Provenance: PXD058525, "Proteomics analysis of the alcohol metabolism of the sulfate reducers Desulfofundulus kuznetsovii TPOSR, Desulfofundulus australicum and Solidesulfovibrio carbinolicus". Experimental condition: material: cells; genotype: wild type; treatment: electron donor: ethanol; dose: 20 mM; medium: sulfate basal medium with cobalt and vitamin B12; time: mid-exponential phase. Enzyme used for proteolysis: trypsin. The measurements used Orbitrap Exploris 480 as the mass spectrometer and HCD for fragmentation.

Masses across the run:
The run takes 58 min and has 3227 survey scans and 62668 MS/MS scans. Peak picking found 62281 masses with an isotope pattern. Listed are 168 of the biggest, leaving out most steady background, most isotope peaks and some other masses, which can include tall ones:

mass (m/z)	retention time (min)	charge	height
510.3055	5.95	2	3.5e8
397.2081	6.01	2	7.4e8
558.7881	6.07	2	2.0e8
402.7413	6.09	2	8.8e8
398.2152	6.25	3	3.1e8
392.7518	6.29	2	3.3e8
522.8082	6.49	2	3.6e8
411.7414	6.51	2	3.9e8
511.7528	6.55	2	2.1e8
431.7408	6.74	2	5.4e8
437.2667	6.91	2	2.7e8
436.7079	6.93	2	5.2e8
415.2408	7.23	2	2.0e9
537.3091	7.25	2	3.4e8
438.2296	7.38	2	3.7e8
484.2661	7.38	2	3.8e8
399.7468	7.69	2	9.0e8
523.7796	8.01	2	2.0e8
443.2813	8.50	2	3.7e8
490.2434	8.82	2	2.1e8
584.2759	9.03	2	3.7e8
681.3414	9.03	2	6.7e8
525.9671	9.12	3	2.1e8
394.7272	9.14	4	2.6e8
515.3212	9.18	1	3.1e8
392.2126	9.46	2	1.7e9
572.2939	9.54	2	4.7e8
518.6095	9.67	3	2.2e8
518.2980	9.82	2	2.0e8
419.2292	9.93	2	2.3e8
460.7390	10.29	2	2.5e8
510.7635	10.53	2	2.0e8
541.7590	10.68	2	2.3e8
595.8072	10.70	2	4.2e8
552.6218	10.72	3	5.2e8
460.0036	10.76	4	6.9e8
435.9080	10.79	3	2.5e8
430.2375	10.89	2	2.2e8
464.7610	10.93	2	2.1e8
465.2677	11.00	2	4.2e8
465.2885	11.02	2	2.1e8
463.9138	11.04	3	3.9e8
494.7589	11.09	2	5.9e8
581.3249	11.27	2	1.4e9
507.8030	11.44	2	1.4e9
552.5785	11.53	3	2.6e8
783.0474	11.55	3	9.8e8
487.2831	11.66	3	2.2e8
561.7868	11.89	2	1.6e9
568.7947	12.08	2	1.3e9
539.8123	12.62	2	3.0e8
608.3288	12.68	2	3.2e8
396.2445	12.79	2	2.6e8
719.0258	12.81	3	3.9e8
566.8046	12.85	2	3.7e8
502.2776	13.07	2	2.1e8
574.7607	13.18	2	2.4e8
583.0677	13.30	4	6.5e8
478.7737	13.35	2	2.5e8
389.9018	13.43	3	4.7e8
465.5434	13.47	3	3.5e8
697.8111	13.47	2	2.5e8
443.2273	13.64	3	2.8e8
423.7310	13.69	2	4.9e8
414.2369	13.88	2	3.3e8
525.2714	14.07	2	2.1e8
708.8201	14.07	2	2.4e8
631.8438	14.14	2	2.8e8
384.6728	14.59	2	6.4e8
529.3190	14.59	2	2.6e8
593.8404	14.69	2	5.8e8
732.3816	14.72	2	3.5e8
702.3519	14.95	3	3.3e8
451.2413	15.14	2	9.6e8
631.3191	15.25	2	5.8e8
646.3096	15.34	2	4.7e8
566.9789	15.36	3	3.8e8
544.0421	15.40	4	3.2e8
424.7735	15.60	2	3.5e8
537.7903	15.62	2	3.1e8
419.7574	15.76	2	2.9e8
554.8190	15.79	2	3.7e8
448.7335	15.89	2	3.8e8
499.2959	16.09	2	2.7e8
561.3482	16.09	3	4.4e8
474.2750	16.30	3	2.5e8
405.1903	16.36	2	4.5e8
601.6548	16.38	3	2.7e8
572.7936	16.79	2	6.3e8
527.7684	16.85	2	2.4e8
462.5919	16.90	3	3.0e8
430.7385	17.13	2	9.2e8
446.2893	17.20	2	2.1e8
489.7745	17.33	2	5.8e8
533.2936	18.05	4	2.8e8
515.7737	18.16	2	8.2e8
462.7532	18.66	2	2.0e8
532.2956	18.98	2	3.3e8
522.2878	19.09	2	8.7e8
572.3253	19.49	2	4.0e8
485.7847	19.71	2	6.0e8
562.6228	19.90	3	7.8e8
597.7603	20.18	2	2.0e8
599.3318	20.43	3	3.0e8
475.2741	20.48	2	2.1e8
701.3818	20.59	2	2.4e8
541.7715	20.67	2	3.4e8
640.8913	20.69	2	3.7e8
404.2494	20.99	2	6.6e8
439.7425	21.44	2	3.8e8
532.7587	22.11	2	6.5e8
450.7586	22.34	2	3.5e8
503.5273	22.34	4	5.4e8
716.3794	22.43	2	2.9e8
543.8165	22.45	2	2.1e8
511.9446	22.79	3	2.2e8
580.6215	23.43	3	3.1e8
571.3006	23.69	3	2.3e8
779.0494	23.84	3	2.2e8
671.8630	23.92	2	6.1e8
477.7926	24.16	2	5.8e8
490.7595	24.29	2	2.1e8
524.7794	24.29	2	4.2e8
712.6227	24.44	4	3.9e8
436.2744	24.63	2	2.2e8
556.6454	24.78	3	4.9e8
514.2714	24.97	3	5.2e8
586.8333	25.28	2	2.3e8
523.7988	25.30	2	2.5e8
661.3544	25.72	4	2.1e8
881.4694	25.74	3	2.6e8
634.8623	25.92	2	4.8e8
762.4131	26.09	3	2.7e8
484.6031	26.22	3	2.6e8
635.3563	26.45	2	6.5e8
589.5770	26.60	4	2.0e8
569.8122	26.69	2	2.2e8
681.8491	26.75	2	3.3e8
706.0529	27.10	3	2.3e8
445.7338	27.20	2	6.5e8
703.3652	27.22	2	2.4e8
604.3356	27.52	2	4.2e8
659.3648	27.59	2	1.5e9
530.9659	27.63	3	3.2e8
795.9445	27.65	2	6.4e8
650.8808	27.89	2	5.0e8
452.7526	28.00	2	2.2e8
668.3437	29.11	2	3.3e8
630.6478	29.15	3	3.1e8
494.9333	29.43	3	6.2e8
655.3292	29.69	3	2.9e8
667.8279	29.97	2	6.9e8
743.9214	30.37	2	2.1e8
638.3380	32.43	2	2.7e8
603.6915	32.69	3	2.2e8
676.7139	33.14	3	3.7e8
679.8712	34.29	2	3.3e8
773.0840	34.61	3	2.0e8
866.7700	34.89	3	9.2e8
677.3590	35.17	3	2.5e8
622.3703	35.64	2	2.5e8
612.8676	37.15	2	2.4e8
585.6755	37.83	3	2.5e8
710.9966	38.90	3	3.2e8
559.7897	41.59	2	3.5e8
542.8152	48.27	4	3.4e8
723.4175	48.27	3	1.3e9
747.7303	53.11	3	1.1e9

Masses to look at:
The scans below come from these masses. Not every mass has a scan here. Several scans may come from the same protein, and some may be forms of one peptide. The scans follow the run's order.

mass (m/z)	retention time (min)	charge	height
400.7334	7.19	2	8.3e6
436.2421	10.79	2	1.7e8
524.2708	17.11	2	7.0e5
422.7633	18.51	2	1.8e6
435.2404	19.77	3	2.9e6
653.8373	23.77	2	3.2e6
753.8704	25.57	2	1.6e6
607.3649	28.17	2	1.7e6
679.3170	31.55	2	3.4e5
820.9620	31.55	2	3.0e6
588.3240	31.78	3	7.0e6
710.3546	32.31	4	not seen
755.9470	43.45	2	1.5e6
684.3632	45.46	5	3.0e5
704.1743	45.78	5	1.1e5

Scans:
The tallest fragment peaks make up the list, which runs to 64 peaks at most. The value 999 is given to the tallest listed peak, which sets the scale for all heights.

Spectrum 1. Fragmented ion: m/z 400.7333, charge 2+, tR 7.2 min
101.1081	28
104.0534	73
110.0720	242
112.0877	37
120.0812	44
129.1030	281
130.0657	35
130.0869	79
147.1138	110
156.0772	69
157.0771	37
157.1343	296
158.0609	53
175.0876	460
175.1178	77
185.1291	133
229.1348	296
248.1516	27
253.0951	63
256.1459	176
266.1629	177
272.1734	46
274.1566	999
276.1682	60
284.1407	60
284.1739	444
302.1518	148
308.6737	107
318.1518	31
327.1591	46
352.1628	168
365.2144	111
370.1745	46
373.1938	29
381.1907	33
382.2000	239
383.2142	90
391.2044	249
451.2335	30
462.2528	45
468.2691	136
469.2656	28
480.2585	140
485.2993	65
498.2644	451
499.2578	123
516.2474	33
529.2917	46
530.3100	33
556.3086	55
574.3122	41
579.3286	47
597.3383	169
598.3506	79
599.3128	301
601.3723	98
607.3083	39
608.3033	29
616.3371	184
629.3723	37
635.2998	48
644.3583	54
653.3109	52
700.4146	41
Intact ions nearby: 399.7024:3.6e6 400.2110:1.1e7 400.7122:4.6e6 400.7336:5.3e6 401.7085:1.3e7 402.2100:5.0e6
Matched peaks:
  175.12 y1 +R
  272.17 y2 +P
  485.30 y4 +GR
  616.34 y5 +M
  308.67 y5^2+
  365.21 y6^2+ +L
  185.13 b2 +AL
  373.19 b4 +MG
  529.29 b5 +R
  468.27 y4-NH3
  599.31 y5-NH3
  256.15 b5-H2O^2+
  157.13 a2
  302.15 int LMG
  104.05 M immonium
  112.09 R-NH3 immonium
Putative peptide: ALMGRPR 90%

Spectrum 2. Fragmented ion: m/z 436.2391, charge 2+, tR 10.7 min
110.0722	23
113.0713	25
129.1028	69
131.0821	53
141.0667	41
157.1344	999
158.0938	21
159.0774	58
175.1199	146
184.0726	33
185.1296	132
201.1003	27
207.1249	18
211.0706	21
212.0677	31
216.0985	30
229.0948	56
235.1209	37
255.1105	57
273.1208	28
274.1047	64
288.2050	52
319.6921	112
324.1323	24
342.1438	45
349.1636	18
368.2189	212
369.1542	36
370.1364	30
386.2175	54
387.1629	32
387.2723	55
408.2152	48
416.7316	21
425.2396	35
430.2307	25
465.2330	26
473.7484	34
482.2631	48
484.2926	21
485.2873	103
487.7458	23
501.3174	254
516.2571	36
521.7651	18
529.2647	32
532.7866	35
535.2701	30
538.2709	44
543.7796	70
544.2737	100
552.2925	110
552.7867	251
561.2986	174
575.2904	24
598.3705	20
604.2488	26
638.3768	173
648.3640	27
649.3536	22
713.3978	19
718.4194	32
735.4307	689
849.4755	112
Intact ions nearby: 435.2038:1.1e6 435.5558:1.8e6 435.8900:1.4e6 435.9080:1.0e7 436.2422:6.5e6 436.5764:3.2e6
Matched peaks:
  175.12 y1 +R
  485.29 y4 +PVN
  598.37 y5 +L
  713.40 y6 +D
  159.08 b2 +TG
  274.10 b3 +D
  158.09 y1-NH3
  141.07 b2-H2O
  131.08 a2
Putative peptide: TGDLPVNR 90%
Probably co-isolated: AIGTNNPHNVLR (3+), giving b2 185.13, y2 288.21, y3 387.27, y4 501.32, y5 638.38, y6 735.43, y7 849.48

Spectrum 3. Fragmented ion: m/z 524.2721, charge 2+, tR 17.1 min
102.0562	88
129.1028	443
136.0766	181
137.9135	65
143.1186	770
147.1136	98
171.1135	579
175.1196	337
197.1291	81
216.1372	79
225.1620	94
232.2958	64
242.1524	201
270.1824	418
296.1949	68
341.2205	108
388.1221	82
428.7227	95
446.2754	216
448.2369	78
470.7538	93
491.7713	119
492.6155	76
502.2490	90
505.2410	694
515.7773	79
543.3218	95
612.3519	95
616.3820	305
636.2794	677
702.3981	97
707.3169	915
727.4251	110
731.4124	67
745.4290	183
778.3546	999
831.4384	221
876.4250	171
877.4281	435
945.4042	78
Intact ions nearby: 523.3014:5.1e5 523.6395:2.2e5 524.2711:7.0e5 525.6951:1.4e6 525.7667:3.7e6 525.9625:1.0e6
Matched peaks:
  175.12 y1 +R
  505.24 y5
  636.28 y6 +M
  707.32 y7 +A
  778.35 y8 +A
  877.43 y9 +V
  171.11 b2 +GI
  270.18 b3 +V
  341.22 b4 +A
  143.12 a2
  242.15 int VAA
Putative peptide: GIVAAMGSADR 99%

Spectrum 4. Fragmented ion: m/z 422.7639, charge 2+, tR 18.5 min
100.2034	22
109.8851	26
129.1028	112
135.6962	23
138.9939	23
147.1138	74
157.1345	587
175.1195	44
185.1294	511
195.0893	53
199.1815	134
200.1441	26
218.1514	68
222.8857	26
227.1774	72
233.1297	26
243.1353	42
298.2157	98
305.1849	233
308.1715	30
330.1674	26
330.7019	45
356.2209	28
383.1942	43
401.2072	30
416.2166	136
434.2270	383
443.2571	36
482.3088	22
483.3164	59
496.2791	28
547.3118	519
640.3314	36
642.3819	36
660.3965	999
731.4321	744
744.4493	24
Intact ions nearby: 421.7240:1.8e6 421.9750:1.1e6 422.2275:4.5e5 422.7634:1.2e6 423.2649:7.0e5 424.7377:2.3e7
Matched peaks:
  147.11 y1 +K
  218.15 y2 +A
  305.18 y3 +S
  434.23 y4 +E
  547.31 y5 +I
  660.40 y6 +L
  330.70 y6^2+
  731.43 y7 +A
  185.13 b2 +LA
  298.22 b3 +L
  129.10 y1-H2O
  416.22 y4-H2O
  642.38 y6-H2O
  157.13 a2
  199.18 int LI-CO
  227.18 int LI
  243.14 int IE
  330.17 int IES
  356.22 int LIE
  401.21 int IESA
Putative peptide: LALIESAK 99%

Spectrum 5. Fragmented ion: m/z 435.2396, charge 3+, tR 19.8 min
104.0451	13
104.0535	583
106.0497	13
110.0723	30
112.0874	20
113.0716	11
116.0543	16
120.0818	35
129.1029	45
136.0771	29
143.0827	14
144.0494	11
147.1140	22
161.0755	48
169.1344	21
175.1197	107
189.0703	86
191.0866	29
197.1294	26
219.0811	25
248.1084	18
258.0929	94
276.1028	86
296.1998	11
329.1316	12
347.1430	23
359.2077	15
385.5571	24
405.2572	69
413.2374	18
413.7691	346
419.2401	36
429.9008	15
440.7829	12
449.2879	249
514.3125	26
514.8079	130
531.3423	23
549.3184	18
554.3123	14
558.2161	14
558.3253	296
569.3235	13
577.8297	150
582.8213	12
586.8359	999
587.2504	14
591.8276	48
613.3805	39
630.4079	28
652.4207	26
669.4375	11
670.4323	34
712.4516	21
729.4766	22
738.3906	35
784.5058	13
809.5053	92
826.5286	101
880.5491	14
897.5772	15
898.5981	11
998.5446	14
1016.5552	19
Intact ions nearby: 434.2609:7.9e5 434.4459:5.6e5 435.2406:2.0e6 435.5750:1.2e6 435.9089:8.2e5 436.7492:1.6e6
Matched peaks:
  175.12 y1 +R
  531.34 y4 +SLR
  630.41 y5 +V
  729.48 y6 +V
  826.53 y7 +P
  413.77 y7^2+
  449.29 y8^2+ +A
  514.81 y9^2+ +M
  558.33 y10^2+ +S
  586.84 y11^2+ +G
  189.07 b2 +MG
  276.10 b3 +S
  514.31 y4-NH3
  613.38 y5-NH3
  712.45 y6-NH3
  809.51 y7-NH3
  405.26 y7-NH3^2+
  880.55 y8-NH3
  549.32 y10-H2O^2+
  577.83 y11-H2O^2+
  258.09 b3-H2O
  161.08 a2
  248.11 a3
  169.13 int PV-CO
  191.09 int SM-CO
  197.13 int PV
  219.08 int SM
  296.20 int PVV
  347.14 int GSMA
  652.42 int PVVSLR
  104.05 M immonium
  112.09 R-NH3 immonium
Putative peptide: MGSMAPVVSLRR 99%

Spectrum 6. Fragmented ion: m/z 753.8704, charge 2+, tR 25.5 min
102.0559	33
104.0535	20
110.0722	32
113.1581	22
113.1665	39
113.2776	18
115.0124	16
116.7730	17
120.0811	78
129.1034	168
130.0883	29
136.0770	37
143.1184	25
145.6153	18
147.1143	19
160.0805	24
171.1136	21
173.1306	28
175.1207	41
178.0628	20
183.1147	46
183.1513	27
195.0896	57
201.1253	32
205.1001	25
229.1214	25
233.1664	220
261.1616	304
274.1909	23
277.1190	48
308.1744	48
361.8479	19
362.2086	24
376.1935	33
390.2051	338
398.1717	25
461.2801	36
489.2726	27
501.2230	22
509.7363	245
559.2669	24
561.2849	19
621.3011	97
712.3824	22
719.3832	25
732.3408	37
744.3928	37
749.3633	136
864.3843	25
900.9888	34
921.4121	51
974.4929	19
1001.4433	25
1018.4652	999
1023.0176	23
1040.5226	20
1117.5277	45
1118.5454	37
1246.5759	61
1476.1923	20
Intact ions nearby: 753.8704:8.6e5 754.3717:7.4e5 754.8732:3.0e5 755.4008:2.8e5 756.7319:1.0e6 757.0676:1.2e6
Matched peaks:
  175.12 y1 +R
  621.30 y5
  749.36 y6 +Q
  864.38 y7 +D
  921.41 y8 +G
  1018.47 y9 +P
  509.74 y9^2+
  1117.53 y10 +V
  559.27 y10^2+
  1246.58 y11 +E
  261.16 b2 +LF
  390.21 b3 +E
  489.27 b4 +V
  1040.52 b10
  732.34 y6-NH3
  1001.44 y9-NH3
  501.22 y9-NH3^2+
  233.17 a2
  362.21 a3
  461.28 a4
  201.13 int EV-CO
  229.12 int EV
  277.12 int FE
  398.17 int PGDQ
  102.06 E immonium
  120.08 F immonium
  136.08 Y immonium
Putative peptide: LFEVPGDQPGYER 99%

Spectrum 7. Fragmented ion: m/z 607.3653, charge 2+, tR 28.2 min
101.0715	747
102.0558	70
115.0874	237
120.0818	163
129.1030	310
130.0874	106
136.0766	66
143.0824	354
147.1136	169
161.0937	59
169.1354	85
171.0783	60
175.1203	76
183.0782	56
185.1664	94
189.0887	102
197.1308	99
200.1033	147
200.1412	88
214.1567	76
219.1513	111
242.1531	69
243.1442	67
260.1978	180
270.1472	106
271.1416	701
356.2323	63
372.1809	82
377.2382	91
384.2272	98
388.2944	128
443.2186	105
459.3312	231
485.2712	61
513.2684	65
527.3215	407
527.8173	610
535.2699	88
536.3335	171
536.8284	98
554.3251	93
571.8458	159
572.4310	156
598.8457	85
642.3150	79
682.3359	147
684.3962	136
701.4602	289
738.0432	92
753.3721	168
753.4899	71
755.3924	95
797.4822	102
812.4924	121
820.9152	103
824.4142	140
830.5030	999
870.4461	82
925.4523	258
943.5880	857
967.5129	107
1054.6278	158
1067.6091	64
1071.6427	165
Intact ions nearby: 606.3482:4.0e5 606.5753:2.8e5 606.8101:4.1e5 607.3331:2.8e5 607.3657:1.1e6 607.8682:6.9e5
Matched peaks:
  147.11 y1 +K
  260.20 y2 +L
  388.29 y3 +K
  459.33 y4 +A
  701.46 y6 +EI
  830.50 y7 +E
  943.59 y8 +I
  1071.64 y9 +Q
  571.85 y10^2+ +A
  143.08 b2 +AA
  271.14 b3 +Q
  384.23 b4 +I
  513.27 b5 +E
  642.32 b6 +E
  755.39 b7 +I
  1067.61 b10 +AKL
  129.10 y1-H2O
  130.09 y1-NH3
  812.49 y7-H2O
  1054.63 y9-NH3
  527.32 y9-H2O^2+
  527.82 y9-NH3^2+
  115.09 a2
  243.14 a3
  356.23 a4
  485.27 a5
  598.85 precursor-NH3^2+
  200.10 int AQ
  200.14 int AK
  214.16 int QI-CO
  242.15 int QI
  372.18 int IEE
  443.22 int EEIA
  101.07 Q immonium
  102.06 E immonium
Putative peptide: AAQIEEIAKLK 99%

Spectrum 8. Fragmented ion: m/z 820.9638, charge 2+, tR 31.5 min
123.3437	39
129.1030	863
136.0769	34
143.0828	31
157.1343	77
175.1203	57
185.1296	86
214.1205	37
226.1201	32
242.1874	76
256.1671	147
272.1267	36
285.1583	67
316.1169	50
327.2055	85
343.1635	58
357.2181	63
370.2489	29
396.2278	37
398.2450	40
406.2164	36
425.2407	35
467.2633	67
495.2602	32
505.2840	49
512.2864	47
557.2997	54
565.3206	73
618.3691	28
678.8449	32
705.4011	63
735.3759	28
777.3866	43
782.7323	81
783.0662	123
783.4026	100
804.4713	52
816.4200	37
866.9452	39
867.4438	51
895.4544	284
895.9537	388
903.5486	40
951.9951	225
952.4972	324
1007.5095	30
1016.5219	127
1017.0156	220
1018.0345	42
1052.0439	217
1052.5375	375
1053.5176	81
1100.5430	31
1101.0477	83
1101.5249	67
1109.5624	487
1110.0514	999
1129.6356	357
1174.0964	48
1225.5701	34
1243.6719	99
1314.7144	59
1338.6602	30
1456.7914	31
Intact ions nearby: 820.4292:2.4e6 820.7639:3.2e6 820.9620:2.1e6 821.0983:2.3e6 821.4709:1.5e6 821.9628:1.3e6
Matched peaks:
  406.22 y4
  505.28 y5 +V
  618.37 y6 +I
  705.40 y7 +S
  804.47 y8 +V
  1129.64 y11 +PEV
  565.32 y11^2+
  1243.67 y12 +N
  1314.71 y13 +A
  1456.79 y15 +AA
  185.13 b2 +AI
  256.17 b3 +A
  327.21 b4 +A
  398.25 b5 +A
  512.29 b6 +N
  129.10 y1-H2O
  495.26 b6-NH3
  157.13 a2
  370.25 a5
Putative peptide: AIAAANPEVVSIVAMGK 99%

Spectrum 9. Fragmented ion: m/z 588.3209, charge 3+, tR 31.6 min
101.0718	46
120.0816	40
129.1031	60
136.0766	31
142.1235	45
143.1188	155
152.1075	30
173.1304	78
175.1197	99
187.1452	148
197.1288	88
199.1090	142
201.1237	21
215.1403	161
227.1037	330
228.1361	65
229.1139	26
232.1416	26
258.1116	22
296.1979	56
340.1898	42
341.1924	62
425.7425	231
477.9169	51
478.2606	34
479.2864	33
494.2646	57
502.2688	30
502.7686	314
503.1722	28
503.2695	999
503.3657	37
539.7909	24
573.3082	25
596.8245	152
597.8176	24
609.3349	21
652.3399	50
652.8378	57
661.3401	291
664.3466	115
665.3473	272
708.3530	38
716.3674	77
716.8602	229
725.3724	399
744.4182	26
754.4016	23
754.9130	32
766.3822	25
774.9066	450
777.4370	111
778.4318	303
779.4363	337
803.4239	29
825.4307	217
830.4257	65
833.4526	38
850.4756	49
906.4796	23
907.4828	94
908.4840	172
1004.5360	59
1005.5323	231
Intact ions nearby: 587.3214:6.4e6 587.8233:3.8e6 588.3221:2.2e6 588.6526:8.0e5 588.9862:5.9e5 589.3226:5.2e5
Matched peaks:
  175.12 y1 +R
  850.48 y7
  425.74 y7^2+
  596.82 y10^2+ +NLD
  661.34 y11^2+ +E
  725.37 y12^2+ +Q
  774.91 y13^2+ +V
  825.43 y14^2+ +T
  215.14 b2 +LT
  833.45 y7-NH3
  652.34 y11-H2O^2+
  716.37 y12-H2O^2+
  716.86 y12-NH3^2+
  197.13 b2-H2O
  296.20 b3-H2O
  187.15 a2
  101.07 Q immonium
  120.08 F immonium
  652.84 y11-H2O^2+ M+1
Putative peptide: LTVQENLDMGAFLRR 90%

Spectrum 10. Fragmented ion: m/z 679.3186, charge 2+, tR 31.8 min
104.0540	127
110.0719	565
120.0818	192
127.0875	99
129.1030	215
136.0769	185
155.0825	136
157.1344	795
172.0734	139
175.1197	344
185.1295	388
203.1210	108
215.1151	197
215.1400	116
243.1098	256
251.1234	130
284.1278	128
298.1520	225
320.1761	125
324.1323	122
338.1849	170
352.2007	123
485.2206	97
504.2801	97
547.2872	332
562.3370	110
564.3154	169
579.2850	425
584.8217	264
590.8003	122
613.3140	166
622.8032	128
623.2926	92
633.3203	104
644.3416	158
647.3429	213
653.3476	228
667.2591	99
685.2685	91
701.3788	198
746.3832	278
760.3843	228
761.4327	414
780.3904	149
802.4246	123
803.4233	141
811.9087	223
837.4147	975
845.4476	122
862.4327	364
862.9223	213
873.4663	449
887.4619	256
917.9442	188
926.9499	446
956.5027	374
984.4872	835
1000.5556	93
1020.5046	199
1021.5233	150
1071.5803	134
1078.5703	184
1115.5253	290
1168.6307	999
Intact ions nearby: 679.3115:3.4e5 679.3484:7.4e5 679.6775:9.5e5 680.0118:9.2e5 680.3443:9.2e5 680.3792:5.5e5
Matched peaks:
  175.12 y1 +R
  504.28 y4 +EIS
  633.32 y5 +E
  780.39 y6 +F
  837.41 y7 +G
  984.49 y8 +F
  1115.53 y9 +M
  172.07 b3 +GGG
  243.11 b4 +A
  215.12 a4
  104.05 M immonium
  120.08 F immonium
Putative peptide: GGGAMFGFEEISR 99%
Probably co-isolated: LSHM(+15.99)LFGFFSR (2+), giving b3 338.18, b4 485.22, y5 613.31, y6 760.38, y7 873.47, y8 1020.50

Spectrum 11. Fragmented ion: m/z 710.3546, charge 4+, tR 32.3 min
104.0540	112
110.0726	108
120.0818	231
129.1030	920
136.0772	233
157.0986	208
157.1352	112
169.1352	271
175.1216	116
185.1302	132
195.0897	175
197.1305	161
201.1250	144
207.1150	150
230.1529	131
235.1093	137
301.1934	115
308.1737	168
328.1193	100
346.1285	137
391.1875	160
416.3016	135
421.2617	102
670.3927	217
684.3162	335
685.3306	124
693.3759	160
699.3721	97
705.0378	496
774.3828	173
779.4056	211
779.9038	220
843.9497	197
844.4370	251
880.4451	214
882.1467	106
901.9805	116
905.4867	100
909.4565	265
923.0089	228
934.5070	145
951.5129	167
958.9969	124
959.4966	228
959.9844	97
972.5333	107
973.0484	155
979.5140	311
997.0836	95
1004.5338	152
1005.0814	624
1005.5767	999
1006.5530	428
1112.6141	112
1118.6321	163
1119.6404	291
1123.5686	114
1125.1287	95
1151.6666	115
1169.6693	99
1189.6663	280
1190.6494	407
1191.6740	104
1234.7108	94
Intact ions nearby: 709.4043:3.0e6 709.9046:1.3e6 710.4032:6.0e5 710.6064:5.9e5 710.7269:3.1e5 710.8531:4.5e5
Matched peaks:
  416.30 y3 +IRK
  779.41 y14^2+
  909.46 y16^2+ +ME
  959.00 y17^2+ +V
  235.11 b2 +AY
  129.10 y1-H2O
  699.37 y6-NH3
  207.12 a2
  104.05 M immonium
  136.08 Y immonium
  779.90 y14^2+ M+1
  959.50 y17^2+ M+1
Putative peptide: AYVMETGAVVMEDDAAALRENADIRK 60% / anything else 40%

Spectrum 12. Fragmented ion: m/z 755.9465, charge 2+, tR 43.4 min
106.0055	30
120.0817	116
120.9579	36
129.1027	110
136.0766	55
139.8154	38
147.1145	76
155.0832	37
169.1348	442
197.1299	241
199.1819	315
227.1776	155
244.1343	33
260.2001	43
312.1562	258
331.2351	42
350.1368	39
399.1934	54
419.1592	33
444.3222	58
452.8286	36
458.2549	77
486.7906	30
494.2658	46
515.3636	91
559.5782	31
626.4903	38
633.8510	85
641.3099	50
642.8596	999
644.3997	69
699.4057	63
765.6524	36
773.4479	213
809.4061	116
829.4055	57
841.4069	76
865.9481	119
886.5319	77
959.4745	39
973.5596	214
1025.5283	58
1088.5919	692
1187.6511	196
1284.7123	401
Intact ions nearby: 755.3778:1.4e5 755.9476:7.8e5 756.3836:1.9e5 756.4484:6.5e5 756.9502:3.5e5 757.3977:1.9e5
Matched peaks:
  147.11 y1 +K
  260.20 y2 +L
  331.24 y3 +A
  444.32 y4 +L
  515.36 y5 +A
  644.40 y6 +E
  773.45 y7 +E
  886.53 y8 +I
  973.56 y9 +S
  1088.59 y10 +D
  1187.65 y11 +V
  1284.71 y12 +P
  642.86 y12^2+
  699.41 y13^2+ +L
  227.18 b2 +IL
  129.10 y1-H2O
  633.85 y12-H2O^2+
  199.18 a2
  169.13 int PV-CO
  197.13 int PV
  312.16 int PVD
  399.19 int PVDS
Putative peptide: ILPVDSIEEALALK 99%

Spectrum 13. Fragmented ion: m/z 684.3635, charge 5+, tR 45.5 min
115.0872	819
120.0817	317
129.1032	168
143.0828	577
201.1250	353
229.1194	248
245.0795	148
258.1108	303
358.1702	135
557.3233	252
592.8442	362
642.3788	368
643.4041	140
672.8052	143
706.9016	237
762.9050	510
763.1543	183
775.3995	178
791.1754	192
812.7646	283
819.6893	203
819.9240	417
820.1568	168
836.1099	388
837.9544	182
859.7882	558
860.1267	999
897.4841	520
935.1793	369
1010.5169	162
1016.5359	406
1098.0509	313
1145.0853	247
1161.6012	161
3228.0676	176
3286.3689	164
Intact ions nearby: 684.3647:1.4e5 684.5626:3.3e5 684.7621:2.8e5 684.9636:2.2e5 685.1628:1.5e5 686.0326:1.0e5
Matched peaks:
  557.32 y11^2+
  592.84 y12^2+ +A
  642.38 y13^2+ +V
  706.90 y14^2+ +E
  1161.60 y22^2+
  836.11 y24^3+ +AL
  859.79 y25^3+ +A
  897.48 y26^3+ +L
  935.18 y27^3+ +L
  1016.54 y29^3+ +DE
  143.08 b2 +AA
  258.11 b3 +D
  129.10 y1-H2O
  201.13 y2-NH3
  115.09 a2
  229.12 int DL
  245.08 int DE
  860.13 y25^3+ M+1
Putative peptide: AADLDELLAALKGHDDEDLEVAGNRLEAALAAK 90%

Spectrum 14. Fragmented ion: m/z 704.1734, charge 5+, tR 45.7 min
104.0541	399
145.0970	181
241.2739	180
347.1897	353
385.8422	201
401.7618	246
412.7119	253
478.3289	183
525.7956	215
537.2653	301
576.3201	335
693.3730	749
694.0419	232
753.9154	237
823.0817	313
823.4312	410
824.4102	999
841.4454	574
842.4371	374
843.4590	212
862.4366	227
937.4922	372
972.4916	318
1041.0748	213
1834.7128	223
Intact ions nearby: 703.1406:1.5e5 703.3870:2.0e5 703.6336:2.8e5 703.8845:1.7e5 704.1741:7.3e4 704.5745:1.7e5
Matched peaks:
  841.45 y7
  972.49 y8 +M
  537.27 y9^2+ +T
  694.04 y18^3+
  823.08 y22^3+
  693.37 b6
  347.19 b6^2+
  824.41 b7 +M
  412.71 b7^2+
  937.49 b8 +L
  525.80 b9^2+ +L
  576.32 b10^2+ +T
  823.43 y7-H2O
  104.05 M immonium
Putative peptide: LRPNPDMLLTGNDPVRLLAELDTMGEMHVLR 90%

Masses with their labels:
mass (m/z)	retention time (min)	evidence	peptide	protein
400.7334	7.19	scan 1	ALMGRPR	livF
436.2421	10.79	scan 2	TGDLPVNR	Chemotaxis protein CheA (A0A4P6HMV1)
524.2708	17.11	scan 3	GIVAAMGSADR	Probable 2-phosphosulfolactate phosphatase (A0A4P6HG31)
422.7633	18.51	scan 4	LALIESAK	Chemotaxis protein CheA (A0A4P6HMV1)
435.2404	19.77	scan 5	MGSMAPVVSLRR	Chemotaxis protein CheA (A0A4P6HMV1)
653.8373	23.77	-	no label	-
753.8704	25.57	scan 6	LFEVPGDQPGYER	Chemotaxis protein CheA (A0A4P6HMV1)
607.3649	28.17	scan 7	AAQIEEIAKLK	rplK
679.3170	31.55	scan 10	GGGAMFGFEEISR	Chemotaxis protein CheA (A0A4P6HMV1)
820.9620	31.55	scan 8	AIAAANPEVVSIVAMGK	Probable 2-phosphosulfolactate phosphatase (A0A4P6HG31)
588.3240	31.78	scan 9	LTVQENLDMGAFLRR	livF
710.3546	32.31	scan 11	AYVMETGAVVMEDDAAALRENADIRK (uncertain)	livF, if the peptide is right
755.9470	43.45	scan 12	ILPVDSIEEALALK	Probable 2-phosphosulfolactate phosphatase (A0A4P6HG31)
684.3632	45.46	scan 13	AADLDELLAALKGHDDEDLEVAGNRLEAALAAK	Chemotaxis protein CheA (A0A4P6HMV1)
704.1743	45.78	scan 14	LRPNPDMLLTGNDPVRLLAELDTMGEMHVLR	Chemotaxis protein CheA (A0A4P6HMV1)

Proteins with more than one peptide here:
- Scans 1 and 9: 2 peptides of ABC transporter ATP-binding protein (livF, A0A4P6HUZ2, Solidesulfovibrio carbinolicus). These scans cover residues 94-108 and 151-157 of its 238 residues. Scan 11 may belong here too.
- Scans 2, 4, 5, 6, 10, 13 and 14: 7 peptides of Chemotaxis protein CheA (C3Y92_08815, A0A4P6HMV1, Solidesulfovibrio carbinolicus). These scans cover residues 51-63, 77-84, 171-201, 260-300 and 612-636 of its 718 residues.
- Scans 3, 8 and 12: 3 peptides of Probable 2-phosphosulfolactate phosphatase (C3Y92_01040, A0A4P6HG31, Solidesulfovibrio carbinolicus). These scans cover residues 42-55, 104-114 and 129-145 of its 243 residues.